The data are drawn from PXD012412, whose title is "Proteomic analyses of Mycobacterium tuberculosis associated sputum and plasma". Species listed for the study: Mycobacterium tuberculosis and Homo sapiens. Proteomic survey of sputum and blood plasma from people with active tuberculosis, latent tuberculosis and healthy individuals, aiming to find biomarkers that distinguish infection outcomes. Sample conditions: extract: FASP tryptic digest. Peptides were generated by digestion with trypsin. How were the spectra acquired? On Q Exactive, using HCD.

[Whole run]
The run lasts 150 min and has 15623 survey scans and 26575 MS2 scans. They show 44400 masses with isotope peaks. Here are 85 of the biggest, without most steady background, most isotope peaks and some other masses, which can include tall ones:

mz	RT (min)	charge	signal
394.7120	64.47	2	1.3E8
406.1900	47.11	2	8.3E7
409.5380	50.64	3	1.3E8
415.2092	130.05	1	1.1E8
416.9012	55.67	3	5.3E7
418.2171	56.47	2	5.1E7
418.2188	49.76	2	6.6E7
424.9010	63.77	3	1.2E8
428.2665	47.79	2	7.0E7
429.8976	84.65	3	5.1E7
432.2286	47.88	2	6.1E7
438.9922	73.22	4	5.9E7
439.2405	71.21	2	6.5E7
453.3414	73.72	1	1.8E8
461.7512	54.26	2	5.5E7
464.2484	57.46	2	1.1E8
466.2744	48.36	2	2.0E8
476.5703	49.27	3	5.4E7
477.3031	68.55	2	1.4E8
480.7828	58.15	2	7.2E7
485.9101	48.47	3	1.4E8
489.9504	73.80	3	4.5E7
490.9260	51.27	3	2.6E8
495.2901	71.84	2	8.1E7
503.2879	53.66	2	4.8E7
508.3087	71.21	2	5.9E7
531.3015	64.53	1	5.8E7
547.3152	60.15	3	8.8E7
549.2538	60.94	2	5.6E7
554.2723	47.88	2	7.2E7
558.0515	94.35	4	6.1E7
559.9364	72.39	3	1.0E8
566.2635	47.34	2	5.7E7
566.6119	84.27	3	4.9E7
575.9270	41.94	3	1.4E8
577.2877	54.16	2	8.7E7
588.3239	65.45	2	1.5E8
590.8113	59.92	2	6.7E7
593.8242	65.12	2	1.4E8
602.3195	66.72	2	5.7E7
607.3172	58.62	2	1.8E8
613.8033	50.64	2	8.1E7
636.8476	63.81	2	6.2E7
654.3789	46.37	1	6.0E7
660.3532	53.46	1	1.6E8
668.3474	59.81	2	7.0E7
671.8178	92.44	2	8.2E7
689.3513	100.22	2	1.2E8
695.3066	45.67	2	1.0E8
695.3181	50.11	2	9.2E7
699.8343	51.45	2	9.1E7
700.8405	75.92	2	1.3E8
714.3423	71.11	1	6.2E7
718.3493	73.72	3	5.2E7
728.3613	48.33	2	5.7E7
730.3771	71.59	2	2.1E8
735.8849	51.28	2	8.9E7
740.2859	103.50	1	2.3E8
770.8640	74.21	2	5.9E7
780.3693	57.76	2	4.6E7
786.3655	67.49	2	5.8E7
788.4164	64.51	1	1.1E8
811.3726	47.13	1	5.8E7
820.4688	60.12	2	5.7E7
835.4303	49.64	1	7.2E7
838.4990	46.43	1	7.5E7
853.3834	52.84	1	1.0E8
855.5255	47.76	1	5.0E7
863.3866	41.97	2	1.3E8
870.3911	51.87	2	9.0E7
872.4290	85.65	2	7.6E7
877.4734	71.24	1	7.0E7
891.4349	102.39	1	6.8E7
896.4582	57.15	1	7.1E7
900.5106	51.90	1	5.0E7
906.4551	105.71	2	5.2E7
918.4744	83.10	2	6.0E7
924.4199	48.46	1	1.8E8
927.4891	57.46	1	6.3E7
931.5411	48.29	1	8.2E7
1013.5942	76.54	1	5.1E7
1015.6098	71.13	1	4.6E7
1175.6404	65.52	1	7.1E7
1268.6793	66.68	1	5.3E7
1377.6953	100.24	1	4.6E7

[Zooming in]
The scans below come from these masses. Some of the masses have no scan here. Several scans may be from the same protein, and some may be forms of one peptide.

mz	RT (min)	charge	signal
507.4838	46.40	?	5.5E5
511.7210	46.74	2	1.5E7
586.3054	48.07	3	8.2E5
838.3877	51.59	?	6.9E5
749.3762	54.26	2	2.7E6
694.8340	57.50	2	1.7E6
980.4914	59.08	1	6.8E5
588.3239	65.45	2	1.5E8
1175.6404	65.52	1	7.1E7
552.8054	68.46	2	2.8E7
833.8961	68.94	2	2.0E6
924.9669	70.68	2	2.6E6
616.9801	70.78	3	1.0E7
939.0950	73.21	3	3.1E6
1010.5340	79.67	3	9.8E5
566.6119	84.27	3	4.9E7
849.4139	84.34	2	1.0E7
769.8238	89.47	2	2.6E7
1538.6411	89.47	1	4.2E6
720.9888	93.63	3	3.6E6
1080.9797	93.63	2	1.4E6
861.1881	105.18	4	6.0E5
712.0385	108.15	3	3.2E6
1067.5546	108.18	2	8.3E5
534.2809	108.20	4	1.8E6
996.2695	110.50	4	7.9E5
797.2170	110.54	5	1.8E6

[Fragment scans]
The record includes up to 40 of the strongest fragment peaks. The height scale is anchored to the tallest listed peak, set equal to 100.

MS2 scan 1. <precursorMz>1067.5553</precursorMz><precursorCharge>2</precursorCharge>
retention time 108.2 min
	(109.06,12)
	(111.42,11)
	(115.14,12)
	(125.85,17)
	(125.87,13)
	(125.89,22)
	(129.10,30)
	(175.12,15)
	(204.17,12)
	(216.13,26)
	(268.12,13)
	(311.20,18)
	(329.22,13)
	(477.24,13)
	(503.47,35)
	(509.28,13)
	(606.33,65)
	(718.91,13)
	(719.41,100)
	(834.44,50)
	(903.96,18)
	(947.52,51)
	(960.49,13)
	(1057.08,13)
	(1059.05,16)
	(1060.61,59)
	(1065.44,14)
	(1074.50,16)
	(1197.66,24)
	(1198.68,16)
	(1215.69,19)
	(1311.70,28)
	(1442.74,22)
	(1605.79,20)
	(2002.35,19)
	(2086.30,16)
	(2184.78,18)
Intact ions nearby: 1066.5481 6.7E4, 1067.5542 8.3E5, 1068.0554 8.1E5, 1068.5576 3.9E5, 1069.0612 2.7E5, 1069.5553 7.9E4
Best hit: SKIAEYMNHLIDIGVAGFR
Posterior probability: 99%
Other possibilities: none found
Protein: Alpha-amylase 1A (AMY1A, P0DUB6) (or a close relative)
Fragment matches: 175.12 -> y(1), 606.33 -> y(6), 719.41 -> y(7), 834.44 -> y(8), 947.52 -> y(9), 1060.61 -> y(10), 1197.66 -> y(11), 1311.70 -> y(12), 1442.74 -> y(13), 1605.79 -> y(14), 216.13 -> b(2), 329.22 -> b(3), 1074.50 -> b(9), 311.20 -> b(3)-H2O, 1059.05 -> prec-NH3²⁺

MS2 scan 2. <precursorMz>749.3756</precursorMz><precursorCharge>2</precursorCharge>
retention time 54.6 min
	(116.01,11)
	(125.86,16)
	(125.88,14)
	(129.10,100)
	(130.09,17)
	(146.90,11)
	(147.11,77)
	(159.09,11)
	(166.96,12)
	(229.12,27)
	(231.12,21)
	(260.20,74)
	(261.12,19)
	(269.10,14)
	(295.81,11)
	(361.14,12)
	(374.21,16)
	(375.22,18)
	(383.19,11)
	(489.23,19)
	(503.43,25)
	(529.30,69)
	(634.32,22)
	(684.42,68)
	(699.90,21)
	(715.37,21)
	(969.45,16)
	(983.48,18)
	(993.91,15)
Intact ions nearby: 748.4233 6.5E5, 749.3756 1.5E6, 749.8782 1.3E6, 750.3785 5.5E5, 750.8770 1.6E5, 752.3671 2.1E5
Best hit: LDASKHMWPGDIK
Posterior probability: 50%
Other possibilities: IDASKHMWPGDIK (prob. 50%)
Protein: Alpha-amylase 1A (AMY1A, P0DUB6) (or a close relative)
Fragment matches, taking the likeliest candidate: 147.11 -> y(1), 260.20 -> y(2), 375.22 -> y(3), 529.30 -> y(5), 715.37 -> y(6), 983.48 -> y(8), 229.12 -> b(2), 969.45 -> b(8), 129.10 -> y(1)-H2O, 130.09 -> y(1)-NH3, 634.32 -> b(6)-H2O, 383.19 -> b(7)-H2O²⁺, 269.10 -> int. HM, 159.09 -> imm. W

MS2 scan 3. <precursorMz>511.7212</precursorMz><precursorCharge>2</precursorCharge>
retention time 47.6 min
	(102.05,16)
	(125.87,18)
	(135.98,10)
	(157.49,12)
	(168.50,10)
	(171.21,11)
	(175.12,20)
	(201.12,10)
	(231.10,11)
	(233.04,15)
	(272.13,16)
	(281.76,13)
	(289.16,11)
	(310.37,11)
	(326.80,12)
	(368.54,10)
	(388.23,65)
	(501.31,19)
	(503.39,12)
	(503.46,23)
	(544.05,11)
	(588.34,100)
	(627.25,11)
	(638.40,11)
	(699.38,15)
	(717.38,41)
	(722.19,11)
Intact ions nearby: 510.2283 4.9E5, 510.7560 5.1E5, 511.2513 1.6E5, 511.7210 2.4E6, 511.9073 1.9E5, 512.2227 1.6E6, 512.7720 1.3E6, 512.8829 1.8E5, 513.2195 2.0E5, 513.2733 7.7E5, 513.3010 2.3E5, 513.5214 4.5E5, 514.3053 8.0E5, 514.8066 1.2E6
Best hit: DCMGEVVNR
Posterior probability: 40%
Other possibilities: none found
Protein: Inositol polyphosphate 4-phosphatase type II (INPP4B, O15327), if the peptide is right
Fragment matches: 175.12 -> y(1), 289.16 -> y(2), 388.23 -> y(3), 272.13 -> y(2)-NH3, 102.05 -> imm. E

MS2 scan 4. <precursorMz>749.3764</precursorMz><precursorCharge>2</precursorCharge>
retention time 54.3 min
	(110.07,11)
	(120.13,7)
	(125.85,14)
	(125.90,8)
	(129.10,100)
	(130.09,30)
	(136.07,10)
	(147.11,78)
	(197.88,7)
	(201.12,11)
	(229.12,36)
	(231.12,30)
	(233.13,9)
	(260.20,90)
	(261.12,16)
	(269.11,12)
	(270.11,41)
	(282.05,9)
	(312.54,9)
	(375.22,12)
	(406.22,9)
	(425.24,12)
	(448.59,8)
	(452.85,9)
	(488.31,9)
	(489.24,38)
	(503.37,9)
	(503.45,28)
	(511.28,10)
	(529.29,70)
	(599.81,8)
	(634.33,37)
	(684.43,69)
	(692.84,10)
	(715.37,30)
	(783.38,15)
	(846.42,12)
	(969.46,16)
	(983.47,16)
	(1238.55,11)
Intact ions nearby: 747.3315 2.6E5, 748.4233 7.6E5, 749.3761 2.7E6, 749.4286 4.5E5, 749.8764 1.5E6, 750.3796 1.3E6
Best hit: LDASKHMWPGDIK
Posterior probability: 50%
Other possibilities: IDASKHMWPGDIK (prob. 50%)
Protein: Alpha-amylase 1A (AMY1A, P0DUB6) (or a close relative)
Fragment matches, taking the likeliest candidate: 147.11 -> y(1), 260.20 -> y(2), 375.22 -> y(3), 529.29 -> y(5), 715.37 -> y(6), 846.42 -> y(7), 983.47 -> y(8), 599.81 -> y(10)²⁺, 692.84 -> y(12)²⁺, 229.12 -> b(2), 783.38 -> b(7), 969.46 -> b(8), 1238.55 -> b(11), 129.10 -> y(1)-H2O, 130.09 -> y(1)-NH3, 511.28 -> y(5)-H2O, 634.33 -> b(6)-H2O, 201.12 -> a(2), 269.11 -> int. HM, 270.11 -> int. PGD, 110.07 -> imm. H

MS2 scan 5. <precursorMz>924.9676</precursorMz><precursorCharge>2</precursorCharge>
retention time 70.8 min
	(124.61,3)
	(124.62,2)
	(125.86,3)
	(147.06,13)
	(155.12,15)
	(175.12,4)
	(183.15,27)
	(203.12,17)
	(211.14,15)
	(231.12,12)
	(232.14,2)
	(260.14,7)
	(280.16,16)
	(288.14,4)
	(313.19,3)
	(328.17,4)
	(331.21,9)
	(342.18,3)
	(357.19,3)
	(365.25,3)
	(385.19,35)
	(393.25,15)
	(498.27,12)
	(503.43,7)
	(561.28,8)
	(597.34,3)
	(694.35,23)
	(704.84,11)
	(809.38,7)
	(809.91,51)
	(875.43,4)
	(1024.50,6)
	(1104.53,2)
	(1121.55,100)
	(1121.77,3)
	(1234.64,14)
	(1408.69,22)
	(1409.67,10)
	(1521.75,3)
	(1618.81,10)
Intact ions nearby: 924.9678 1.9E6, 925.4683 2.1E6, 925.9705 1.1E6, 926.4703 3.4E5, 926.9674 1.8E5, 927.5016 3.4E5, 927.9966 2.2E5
Best hit: VMPIC(pam)LPSKDYAEVGR
Posterior probability: 90%
Other possibilities: none found
Protein: Haptoglobin (HP, P00738)
Fragment matches: 175.12 -> y(1), 232.14 -> y(2), 331.21 -> y(3), 694.35 -> y(6), 809.38 -> y(7), 1024.50 -> y(9), 1121.55 -> y(10), 561.28 -> y(10)²⁺, 1234.64 -> y(11), 1408.69 -> y(12), 704.84 -> y(12)²⁺, 1521.75 -> y(13), 1618.81 -> y(14), 809.91 -> y(14)²⁺, 875.43 -> y(15)²⁺, 231.12 -> b(2), 328.17 -> b(3), 1104.53 -> y(10)-NH3, 203.12 -> a(2), 183.15 -> int. PI-CO, 211.14 -> int. PI, 260.14 -> int. IC(pam)-CO, 288.14 -> int. IC(pam), 313.19 -> int. PSK, 342.18 -> int. MPI, 385.19 -> int. PIC(pam), 498.27 -> int. PIC(pam)L

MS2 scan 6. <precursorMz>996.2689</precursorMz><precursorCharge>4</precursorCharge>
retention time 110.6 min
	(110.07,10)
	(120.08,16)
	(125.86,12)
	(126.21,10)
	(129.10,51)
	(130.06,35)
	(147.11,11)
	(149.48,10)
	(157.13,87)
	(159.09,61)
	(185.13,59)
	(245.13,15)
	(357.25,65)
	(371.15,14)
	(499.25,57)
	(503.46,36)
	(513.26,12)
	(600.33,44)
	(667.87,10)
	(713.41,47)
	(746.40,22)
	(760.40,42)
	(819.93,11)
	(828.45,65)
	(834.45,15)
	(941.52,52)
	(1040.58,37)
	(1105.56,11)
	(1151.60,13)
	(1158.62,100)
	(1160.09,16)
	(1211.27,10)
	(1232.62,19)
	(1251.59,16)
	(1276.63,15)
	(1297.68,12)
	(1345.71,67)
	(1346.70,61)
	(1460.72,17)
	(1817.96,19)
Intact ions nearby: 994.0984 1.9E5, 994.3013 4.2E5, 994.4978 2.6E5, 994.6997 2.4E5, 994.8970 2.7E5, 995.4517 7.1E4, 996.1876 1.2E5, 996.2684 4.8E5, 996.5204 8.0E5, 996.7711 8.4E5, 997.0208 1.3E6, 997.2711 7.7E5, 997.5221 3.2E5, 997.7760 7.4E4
Best hit: AILDKLHNLNSNWFPEGSKPFIYQEVIDLGGEPIK
Posterior probability: 90%
Other possibilities: none found
Protein: Alpha-amylase 1A (AMY1A, P0DUB6)
Fragment matches: 147.11 -> y(1), 357.25 -> y(3), 600.33 -> y(6), 713.41 -> y(7), 828.45 -> y(8), 941.52 -> y(9), 1040.58 -> y(10), 1297.68 -> y(12), 1460.72 -> y(13), 1817.96 -> y(16), 1158.62 -> y(21)²⁺, 185.13 -> b(2), 760.40 -> b(13)²⁺, 129.10 -> y(1)-H2O, 157.13 -> a(2), 245.13 -> int. FP, 371.15 -> int. PEGS, 499.25 -> int. PEGSK, 110.07 -> imm. H, 120.08 -> imm. F, 159.09 -> imm. W

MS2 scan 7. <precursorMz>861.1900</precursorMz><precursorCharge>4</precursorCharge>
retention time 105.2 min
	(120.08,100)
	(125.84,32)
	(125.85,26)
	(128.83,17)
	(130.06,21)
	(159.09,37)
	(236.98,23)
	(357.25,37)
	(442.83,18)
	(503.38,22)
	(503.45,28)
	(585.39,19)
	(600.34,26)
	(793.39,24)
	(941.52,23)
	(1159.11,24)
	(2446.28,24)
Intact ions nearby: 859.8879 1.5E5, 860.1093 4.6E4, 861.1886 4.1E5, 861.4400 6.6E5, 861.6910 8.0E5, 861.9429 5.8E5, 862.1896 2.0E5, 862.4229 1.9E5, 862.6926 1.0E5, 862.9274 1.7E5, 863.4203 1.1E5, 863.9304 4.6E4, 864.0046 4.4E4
Compared with scan 6, this peptide measures about 540.32 Da lighter. Recurring here: scan 6's y(3), y(6) and y(9).
Best hit: LHNLNSNWFPEGSKPFIYQEVIDLGGEPIK
Posterior probability: 60%
Other possibilities: none found
Protein: Alpha-amylase 1A (AMY1A, P0DUB6), if the peptide is right
Fragment matches: 357.25 -> y(3), 600.34 -> y(6), 941.52 -> y(9), 793.39 -> b(7), 2446.28 -> y(22)-NH3, 120.08 -> imm. F, 159.09 -> imm. W

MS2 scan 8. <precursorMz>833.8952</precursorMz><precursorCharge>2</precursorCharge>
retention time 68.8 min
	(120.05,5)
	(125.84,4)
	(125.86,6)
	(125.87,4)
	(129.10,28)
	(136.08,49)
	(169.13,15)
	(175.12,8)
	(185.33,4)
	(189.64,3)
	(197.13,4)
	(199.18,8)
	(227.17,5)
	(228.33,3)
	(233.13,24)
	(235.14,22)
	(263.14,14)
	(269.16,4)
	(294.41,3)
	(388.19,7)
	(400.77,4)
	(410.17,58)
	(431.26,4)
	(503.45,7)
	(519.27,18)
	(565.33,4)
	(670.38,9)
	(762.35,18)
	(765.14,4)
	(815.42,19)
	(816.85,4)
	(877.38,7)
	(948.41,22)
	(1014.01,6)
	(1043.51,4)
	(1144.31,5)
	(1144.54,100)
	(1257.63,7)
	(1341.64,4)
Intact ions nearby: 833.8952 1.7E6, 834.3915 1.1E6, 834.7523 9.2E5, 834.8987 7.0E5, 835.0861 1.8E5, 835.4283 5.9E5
Best hit: YVM(ox)LPVADQDQCIR
Posterior probability: 99%
Other possibilities: none found
Protein: Haptoglobin (HP, P00738)
Fragment matches: 175.12 -> y(1), 519.27 -> y(4), 762.35 -> y(6), 877.38 -> y(7), 948.41 -> y(8), 1144.54 -> y(10), 1257.63 -> y(11), 263.14 -> b(2), 410.17 -> b(3), 235.14 -> a(2), 169.13 -> int. PV-CO, 197.13 -> int. PV, 136.08 -> imm. Y

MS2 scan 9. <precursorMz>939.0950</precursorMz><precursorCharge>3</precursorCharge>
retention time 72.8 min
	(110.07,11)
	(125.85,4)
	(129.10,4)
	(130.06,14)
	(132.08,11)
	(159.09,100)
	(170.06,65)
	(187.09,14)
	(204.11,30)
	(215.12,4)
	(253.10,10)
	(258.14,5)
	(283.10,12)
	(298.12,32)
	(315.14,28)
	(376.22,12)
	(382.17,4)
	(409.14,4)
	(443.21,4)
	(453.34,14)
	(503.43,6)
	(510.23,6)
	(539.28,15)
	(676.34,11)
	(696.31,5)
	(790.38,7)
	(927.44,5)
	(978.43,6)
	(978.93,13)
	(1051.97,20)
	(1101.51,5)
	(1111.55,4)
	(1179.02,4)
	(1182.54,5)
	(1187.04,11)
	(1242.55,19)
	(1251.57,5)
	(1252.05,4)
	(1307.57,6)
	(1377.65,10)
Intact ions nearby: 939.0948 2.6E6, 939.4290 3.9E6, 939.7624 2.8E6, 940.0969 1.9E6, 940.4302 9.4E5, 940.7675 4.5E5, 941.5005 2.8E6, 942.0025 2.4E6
Best hit: WQQGNVFSC(pam)SVMHEALHNHYTQK
Posterior probability: 70%
Other possibilities: none found
Protein: Immunoglobulin gamma-1 heavy chain (P0DOX5) (or a close relative), if the peptide is right
Fragment matches: 376.22 -> y(3), 539.28 -> y(4), 676.34 -> y(5), 790.38 -> y(6), 927.44 -> y(7), 1111.55 -> y(9), 1377.65 -> y(11), 978.43 -> y(16)²⁺, 1051.97 -> y(17)²⁺, 1101.51 -> y(18)²⁺, 1187.04 -> y(20)²⁺, 315.14 -> b(2), 443.21 -> b(3), 1307.57 -> b(11), 129.10 -> y(1)-H2O, 258.14 -> y(2)-NH3, 1242.55 -> y(21)-NH3²⁺, 298.12 -> b(2)-NH3, 696.31 -> b(6)-NH3, 110.07 -> imm. H, 159.09 -> imm. W, 978.93 -> y(16)²⁺ isotope

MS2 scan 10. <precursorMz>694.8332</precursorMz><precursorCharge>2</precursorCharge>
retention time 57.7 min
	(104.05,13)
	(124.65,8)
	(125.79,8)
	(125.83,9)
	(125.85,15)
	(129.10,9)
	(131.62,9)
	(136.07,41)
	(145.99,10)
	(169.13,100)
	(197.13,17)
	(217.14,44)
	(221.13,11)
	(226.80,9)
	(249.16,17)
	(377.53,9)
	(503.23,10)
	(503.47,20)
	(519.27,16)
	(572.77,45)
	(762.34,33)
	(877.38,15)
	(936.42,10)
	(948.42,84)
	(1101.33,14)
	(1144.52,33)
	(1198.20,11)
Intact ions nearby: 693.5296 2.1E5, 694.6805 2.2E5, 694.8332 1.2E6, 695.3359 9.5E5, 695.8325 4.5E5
Relative to scan 8, this peptide measures about 278.12 Da lighter. Shared peaks include scan 8's y(4), y(6), y(7), y(8) and y(10).
Best hit: MLPVADQDQCIR
Posterior probability: 90%
Other possibilities: none found
Protein: Haptoglobin (HP, P00738)
Fragment matches: 519.27 -> y(4), 762.34 -> y(6), 877.38 -> y(7), 948.42 -> y(8), 1144.52 -> y(10), 572.77 -> y(10)²⁺, 217.14 -> a(2), 169.13 -> int. PV-CO, 197.13 -> int. PV, 104.05 -> imm. M

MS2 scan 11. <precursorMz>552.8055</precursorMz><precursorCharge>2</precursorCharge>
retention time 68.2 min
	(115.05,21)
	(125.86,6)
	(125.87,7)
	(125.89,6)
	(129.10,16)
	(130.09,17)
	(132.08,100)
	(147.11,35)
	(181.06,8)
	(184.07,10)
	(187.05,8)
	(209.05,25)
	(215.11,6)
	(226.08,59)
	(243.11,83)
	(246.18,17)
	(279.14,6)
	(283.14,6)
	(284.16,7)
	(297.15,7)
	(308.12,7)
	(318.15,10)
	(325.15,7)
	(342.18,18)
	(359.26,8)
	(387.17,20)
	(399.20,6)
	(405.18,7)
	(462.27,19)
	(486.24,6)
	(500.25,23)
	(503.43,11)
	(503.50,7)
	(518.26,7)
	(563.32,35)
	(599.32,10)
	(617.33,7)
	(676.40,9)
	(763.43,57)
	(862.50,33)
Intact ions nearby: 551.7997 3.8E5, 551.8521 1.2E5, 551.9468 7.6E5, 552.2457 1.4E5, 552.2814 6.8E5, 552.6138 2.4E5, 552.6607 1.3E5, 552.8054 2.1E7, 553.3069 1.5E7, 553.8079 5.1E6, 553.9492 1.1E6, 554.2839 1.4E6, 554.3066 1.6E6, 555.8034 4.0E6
Best hit: NQVSLTCLVK
Posterior probability: 99%
Other possibilities: none found
Protein: Immunoglobulin gamma-1 heavy chain (P0DOX5) (or a close relative)
Fragment matches: 147.11 -> y(1), 246.18 -> y(2), 359.26 -> y(3), 462.27 -> y(4), 563.32 -> y(5), 676.40 -> y(6), 763.43 -> y(7), 862.50 -> y(8), 243.11 -> b(2), 342.18 -> b(3), 129.10 -> y(1)-H2O, 130.09 -> y(1)-NH3, 226.08 -> b(2)-NH3, 325.15 -> b(3)-NH3, 215.11 -> a(2), 318.15 -> int. LTC, 405.18 -> int. SLTC

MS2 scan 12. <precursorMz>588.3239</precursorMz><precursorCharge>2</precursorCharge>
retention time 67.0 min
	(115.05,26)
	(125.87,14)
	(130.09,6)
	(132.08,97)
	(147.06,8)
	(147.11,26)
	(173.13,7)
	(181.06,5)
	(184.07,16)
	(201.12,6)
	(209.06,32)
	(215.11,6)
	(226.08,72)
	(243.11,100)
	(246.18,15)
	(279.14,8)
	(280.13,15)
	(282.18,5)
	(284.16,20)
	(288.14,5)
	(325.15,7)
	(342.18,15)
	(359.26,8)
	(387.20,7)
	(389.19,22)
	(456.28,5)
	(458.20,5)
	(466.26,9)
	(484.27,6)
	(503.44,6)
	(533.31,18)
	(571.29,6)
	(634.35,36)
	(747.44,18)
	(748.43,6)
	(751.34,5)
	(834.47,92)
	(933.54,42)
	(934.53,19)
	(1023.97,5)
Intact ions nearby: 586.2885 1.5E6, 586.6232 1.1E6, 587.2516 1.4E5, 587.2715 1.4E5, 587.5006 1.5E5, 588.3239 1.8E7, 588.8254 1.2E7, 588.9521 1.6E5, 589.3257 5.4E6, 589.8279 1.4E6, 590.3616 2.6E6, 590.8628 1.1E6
Relative to scan 11, this peptide measures about 71.04 Da heavier. The peaks in common include that scan's b(2), b(3), y(1), y(2) and y(3). Moved by the same mass: scan 11's y(4) to 533.31, y(5) to 634.35, y(6) to 747.44, y(7) to 834.47, y(8) to 933.54.
Best hit: NQVSLTC(pam)LVK
Posterior probability: 90%
Other possibilities: none found
Protein: Immunoglobulin gamma-1 heavy chain (P0DOX5) (or a close relative)
Fragment matches: 147.11 -> y(1), 246.18 -> y(2), 359.26 -> y(3), 533.31 -> y(4), 634.35 -> y(5), 747.44 -> y(6), 834.47 -> y(7), 933.54 -> y(8), 243.11 -> b(2), 342.18 -> b(3), 130.09 -> y(1)-NH3, 226.08 -> b(2)-NH3, 325.15 -> b(3)-NH3, 215.11 -> a(2), 173.13 -> int. SL-CO, 201.12 -> int. SL, 288.14 -> int. C(pam)L, 387.20 -> int. C(pam)LV, 389.19 -> int. LTC(pam)

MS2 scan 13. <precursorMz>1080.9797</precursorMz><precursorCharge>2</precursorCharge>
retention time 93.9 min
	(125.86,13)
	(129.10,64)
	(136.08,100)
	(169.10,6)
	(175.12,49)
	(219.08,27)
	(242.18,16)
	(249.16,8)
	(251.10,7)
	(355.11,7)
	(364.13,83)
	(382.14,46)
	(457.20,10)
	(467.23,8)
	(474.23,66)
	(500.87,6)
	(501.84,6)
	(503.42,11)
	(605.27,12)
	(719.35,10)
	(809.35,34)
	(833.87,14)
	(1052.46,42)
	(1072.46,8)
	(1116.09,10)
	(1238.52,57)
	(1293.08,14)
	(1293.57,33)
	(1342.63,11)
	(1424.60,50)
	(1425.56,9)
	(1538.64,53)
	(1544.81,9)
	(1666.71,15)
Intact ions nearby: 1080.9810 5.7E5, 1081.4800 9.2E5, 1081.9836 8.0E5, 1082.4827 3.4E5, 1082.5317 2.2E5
Best hit: MSYLKNWGEGWGFMPSDR
Posterior probability: 99%
Other possibilities: none found
Protein: Alpha-amylase 1A (AMY1A, P0DUB6) (or a close relative)
Fragment matches: 175.12 -> y(1), 474.23 -> y(4), 605.27 -> y(5), 809.35 -> y(7), 1052.46 -> y(9), 1238.52 -> y(11), 1424.60 -> y(12), 1538.64 -> y(13), 833.87 -> y(14)²⁺, 219.08 -> b(2), 382.14 -> b(3), 457.20 -> y(4)-NH3, 364.13 -> b(3)-H2O, 719.35 -> b(6)-H2O, 1072.46 -> prec-NH3²⁺, 242.18 -> int. LK, 251.10 -> int. SY, 136.08 -> imm. Y

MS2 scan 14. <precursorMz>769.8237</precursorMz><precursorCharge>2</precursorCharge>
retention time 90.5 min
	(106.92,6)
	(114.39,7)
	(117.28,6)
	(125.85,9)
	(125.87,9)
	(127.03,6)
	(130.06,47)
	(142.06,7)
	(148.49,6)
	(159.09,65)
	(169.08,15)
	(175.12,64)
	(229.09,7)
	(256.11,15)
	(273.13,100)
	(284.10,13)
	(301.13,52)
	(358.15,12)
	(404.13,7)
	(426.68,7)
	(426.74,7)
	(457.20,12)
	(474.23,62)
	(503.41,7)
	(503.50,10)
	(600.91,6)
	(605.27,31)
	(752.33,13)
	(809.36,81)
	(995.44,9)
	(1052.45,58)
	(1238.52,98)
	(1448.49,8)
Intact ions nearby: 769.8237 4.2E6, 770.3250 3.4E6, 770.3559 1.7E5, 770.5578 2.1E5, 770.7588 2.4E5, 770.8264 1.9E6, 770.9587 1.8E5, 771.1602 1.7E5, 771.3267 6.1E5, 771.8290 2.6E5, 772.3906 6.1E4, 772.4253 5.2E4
Relative to scan 13, this peptide measures about 622.31 Da lighter. Recurring here: that scan's y(1), y(4), y(5), y(7), y(9) and y(11).
Best hit: NWGEGWGFMPSDR
Posterior probability: 99%
Other possibilities: none found
Protein: Alpha-amylase 1A (AMY1A, P0DUB6) (or a close relative)
Fragment matches: 175.12 -> y(1), 474.23 -> y(4), 605.27 -> y(5), 752.33 -> y(6), 809.36 -> y(7), 995.44 -> y(8), 1052.45 -> y(9), 1238.52 -> y(11), 301.13 -> b(2), 358.15 -> b(3), 457.20 -> y(4)-NH3, 284.10 -> b(2)-NH3, 273.13 -> a(2), 159.09 -> imm. W

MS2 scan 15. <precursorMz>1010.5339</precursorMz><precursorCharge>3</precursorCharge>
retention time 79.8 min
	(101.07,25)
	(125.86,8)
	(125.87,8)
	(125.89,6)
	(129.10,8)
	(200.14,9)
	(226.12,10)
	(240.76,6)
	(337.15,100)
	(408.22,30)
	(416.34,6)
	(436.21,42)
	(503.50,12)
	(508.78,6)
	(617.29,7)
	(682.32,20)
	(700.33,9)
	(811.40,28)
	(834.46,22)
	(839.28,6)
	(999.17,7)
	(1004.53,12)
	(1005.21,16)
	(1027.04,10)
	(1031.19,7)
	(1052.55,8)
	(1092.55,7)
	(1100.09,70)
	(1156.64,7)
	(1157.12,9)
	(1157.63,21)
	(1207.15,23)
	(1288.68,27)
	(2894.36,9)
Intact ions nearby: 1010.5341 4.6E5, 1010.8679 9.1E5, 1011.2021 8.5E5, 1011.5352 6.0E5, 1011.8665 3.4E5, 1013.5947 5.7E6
Best hit: EPQVYTLPPSRDELTKNQVSLTC(pam)LVK
Posterior probability: 35%
Other possibilities: none found
Protein: Immunoglobulin gamma-1 heavy chain (P0DOX5) (or a close relative), if the peptide is right
Fragment matches: 834.46 -> y(7), 1100.09 -> y(19)²⁺, 1156.64 -> y(20)²⁺, 1207.15 -> y(21)²⁺, 1288.68 -> y(22)²⁺, 617.29 -> b(5), 129.10 -> y(1)-H2O, 1157.63 -> y(10)-H2O, 337.15 -> b(3)-H2O, 436.21 -> b(4)-H2O, 700.33 -> b(6)-H2O, 1004.53 -> prec-H2O³⁺, 226.12 -> int. PQ, 101.07 -> imm. Q

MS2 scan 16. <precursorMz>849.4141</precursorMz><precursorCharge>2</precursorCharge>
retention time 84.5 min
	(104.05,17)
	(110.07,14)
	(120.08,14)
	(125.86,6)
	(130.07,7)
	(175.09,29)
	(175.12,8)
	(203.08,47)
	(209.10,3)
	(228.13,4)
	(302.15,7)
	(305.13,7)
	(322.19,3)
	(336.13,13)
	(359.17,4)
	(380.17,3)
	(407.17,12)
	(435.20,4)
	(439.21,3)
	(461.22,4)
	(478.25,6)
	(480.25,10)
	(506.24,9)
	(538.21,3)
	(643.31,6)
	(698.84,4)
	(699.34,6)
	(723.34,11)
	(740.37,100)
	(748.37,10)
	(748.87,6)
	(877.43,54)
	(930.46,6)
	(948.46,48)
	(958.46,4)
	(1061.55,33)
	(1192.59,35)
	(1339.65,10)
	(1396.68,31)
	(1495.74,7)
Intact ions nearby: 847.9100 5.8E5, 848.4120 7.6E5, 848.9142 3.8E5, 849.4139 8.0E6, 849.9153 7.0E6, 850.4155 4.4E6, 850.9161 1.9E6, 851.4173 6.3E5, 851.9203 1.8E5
Best hit: MAVGFMLAHPYGFTR
Posterior probability: 99%
Other possibilities: none found
Protein: Alpha-amylase 1A (AMY1A, P0DUB6) (or a close relative)
Fragment matches: 175.12 -> y(1), 480.25 -> y(4), 643.31 -> y(5), 740.37 -> y(6), 877.43 -> y(7), 439.21 -> y(7)²⁺, 948.46 -> y(8), 1061.55 -> y(9), 1192.59 -> y(10), 1339.65 -> y(11), 1396.68 -> y(12), 698.84 -> y(12)²⁺, 1495.74 -> y(13), 748.37 -> y(13)²⁺, 203.08 -> b(2), 302.15 -> b(3), 359.17 -> b(4), 506.24 -> b(5), 958.46 -> b(9), 723.34 -> y(6)-NH3, 930.46 -> y(8)-H2O, 175.09 -> a(2), 478.25 -> a(5), 209.10 -> int. AH, 228.13 -> int. AVG, 322.19 -> int. LAH, 336.13 -> int. GFM, 435.20 -> int. VGFM, 104.05 -> imm. M, 110.07 -> imm. H, 120.08 -> imm. F, 699.34 -> y(12)²⁺ isotope

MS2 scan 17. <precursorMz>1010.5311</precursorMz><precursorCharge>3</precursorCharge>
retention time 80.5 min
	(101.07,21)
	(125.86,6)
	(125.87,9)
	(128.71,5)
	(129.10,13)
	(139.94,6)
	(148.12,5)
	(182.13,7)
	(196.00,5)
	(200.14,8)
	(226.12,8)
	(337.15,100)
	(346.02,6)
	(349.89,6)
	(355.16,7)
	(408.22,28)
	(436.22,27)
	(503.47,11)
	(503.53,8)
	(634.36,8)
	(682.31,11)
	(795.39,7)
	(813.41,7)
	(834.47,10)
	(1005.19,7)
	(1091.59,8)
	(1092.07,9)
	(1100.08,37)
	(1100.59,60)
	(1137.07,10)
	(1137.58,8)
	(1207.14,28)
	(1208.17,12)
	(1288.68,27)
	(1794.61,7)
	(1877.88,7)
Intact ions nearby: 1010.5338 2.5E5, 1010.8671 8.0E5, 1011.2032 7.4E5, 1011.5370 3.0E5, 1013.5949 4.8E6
Best hit: EPQVYTLPPSRDELTKNQVSLTC(pam)LVK
Posterior probability: 35%
Other possibilities: none found
Protein: Immunoglobulin gamma-1 heavy chain (P0DOX5) (or a close relative), if the peptide is right
Fragment matches: 634.36 -> y(5), 834.47 -> y(7), 1100.08 -> y(19)²⁺, 1207.14 -> y(21)²⁺, 1288.68 -> y(22)²⁺, 355.16 -> b(3), 813.41 -> b(14)²⁺, 129.10 -> y(1)-H2O, 1091.59 -> y(19)-NH3²⁺, 337.15 -> b(3)-H2O, 436.22 -> b(4)-H2O, 226.12 -> int. PQ, 682.31 -> int. PPSRDE, 101.07 -> imm. Q, 1100.59 -> y(19)²⁺ isotope

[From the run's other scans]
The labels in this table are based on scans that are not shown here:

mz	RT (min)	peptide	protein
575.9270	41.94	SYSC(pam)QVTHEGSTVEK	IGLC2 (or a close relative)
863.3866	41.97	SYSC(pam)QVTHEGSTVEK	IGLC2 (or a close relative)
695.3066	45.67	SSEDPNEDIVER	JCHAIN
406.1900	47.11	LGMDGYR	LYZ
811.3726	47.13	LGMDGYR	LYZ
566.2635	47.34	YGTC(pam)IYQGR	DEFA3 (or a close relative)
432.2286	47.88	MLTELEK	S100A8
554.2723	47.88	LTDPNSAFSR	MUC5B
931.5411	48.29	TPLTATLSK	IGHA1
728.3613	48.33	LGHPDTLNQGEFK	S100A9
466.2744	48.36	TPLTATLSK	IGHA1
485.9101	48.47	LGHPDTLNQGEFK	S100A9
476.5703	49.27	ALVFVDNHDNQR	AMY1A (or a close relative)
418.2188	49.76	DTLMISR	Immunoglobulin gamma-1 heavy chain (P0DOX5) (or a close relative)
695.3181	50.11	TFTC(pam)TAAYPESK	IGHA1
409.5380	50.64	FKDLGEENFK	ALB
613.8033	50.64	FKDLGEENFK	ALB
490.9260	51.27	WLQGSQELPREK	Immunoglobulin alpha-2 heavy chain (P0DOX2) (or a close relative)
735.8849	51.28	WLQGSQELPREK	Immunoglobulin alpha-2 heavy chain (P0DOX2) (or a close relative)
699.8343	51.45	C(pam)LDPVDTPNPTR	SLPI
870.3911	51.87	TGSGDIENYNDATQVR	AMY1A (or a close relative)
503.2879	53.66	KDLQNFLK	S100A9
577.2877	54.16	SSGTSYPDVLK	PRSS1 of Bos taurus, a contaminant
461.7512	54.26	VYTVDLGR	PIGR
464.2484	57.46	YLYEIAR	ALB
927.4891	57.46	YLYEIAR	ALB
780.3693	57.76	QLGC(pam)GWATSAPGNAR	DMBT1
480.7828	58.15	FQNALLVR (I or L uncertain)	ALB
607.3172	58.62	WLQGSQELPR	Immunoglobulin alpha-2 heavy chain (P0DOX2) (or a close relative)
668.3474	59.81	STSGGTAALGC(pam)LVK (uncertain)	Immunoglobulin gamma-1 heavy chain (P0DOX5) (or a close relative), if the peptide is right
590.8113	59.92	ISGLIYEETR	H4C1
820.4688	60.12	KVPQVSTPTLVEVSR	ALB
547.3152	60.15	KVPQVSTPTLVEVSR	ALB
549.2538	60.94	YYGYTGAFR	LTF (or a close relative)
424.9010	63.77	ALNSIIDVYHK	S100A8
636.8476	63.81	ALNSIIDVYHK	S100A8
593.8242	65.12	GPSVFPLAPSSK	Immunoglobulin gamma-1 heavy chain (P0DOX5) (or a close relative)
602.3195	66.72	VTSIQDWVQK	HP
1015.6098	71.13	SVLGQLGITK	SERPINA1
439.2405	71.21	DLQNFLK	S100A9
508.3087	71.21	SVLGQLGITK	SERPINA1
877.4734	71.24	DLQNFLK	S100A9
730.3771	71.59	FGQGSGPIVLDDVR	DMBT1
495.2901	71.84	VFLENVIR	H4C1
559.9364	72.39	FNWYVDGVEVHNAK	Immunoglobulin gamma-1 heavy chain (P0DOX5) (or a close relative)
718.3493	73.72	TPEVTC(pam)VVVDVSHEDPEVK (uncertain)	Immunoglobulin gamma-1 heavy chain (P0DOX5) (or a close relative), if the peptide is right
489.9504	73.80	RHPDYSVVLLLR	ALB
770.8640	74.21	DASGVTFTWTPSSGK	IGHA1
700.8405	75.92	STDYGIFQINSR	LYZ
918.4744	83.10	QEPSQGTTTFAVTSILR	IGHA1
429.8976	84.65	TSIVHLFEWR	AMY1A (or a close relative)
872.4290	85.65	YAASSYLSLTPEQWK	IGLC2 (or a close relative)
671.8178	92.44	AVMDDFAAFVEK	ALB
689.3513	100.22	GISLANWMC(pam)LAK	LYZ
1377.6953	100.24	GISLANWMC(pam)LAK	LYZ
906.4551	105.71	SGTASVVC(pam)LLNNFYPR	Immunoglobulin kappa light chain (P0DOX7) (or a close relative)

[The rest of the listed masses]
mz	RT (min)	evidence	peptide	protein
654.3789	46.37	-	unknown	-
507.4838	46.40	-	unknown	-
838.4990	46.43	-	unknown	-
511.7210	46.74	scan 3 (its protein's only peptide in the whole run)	DCMGEVVNR (only a guess)	INPP4B, if the peptide is right (rests on one peptide)
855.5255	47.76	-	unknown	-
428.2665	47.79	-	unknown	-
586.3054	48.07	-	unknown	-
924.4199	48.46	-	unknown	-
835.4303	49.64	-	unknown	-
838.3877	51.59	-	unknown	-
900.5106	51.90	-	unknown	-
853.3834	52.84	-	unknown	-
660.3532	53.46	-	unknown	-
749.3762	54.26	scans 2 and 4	LDASKHMWPGDIK (I or L uncertain)	AMY1A (or a close relative)
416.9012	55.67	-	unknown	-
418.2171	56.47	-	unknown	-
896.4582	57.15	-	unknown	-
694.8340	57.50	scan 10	MLPVADQDQCIR	HP
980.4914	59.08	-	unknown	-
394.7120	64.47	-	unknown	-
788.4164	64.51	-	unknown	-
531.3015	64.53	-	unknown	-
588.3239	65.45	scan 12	NQVSLTC(pam)LVK	Immunoglobulin gamma-1 heavy chain (P0DOX5) (or a close relative)
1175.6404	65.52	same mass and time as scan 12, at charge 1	NQVSLTC(pam)LVK	Immunoglobulin gamma-1 heavy chain (P0DOX5) (or a close relative)
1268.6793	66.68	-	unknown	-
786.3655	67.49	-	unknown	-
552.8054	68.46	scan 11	NQVSLTCLVK	Immunoglobulin gamma-1 heavy chain (P0DOX5) (or a close relative)
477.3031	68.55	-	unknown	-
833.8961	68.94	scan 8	YVM(ox)LPVADQDQCIR	HP
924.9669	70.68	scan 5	VMPIC(pam)LPSKDYAEVGR	HP
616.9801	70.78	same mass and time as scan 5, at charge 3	VMPIC(pam)LPSKDYAEVGR	HP
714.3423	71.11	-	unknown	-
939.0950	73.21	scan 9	WQQGNVFSC(pam)SVMHEALHNHYTQK (uncertain)	Immunoglobulin gamma-1 heavy chain (P0DOX5) (or a close relative), if the peptide is right
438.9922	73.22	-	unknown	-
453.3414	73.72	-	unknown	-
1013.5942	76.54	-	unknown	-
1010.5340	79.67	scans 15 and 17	EPQVYTLPPSRDELTKNQVSLTC(pam)LVK (only a guess)	Immunoglobulin gamma-1 heavy chain (P0DOX5) (or a close relative), if the peptide is right
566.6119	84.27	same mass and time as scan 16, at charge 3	MAVGFMLAHPYGFTR	AMY1A (or a close relative)
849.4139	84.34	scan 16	MAVGFMLAHPYGFTR	AMY1A (or a close relative)
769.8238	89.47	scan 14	NWGEGWGFMPSDR	AMY1A (or a close relative)
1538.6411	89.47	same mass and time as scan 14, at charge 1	NWGEGWGFMPSDR	AMY1A (or a close relative)
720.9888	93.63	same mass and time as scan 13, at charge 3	MSYLKNWGEGWGFMPSDR	AMY1A (or a close relative)
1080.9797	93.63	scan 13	MSYLKNWGEGWGFMPSDR	AMY1A (or a close relative)
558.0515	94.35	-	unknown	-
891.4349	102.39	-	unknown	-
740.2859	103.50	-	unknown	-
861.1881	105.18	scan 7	LHNLNSNWFPEGSKPFIYQEVIDLGGEPIK (uncertain)	AMY1A, if the peptide is right
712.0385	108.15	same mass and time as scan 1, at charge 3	SKIAEYMNHLIDIGVAGFR	AMY1A (or a close relative)
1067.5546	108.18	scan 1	SKIAEYMNHLIDIGVAGFR	AMY1A (or a close relative)
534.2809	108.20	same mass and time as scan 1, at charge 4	SKIAEYMNHLIDIGVAGFR	AMY1A (or a close relative)
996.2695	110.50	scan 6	AILDKLHNLNSNWFPEGSKPFIYQEVIDLGGEPIK	AMY1A
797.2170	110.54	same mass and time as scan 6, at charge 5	AILDKLHNLNSNWFPEGSKPFIYQEVIDLGGEPIK	AMY1A
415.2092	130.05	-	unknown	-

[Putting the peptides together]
- Scans 1, 2, 4, 6, 13, 14 and 16: 6 peptides of Alpha-amylase 1A (AMY1A, P0DUB6). These scans cover residues 192-258, 289-306 and 338-352 of its 511 residues. 5 of the peptides could also come from a close relative. Scan 7 may belong here too.
- Scans 5, 8 and 10: 3 peptides of Haptoglobin (HP, P00738). These scans cover residues 262-277 and 298-311 of its 406 residues.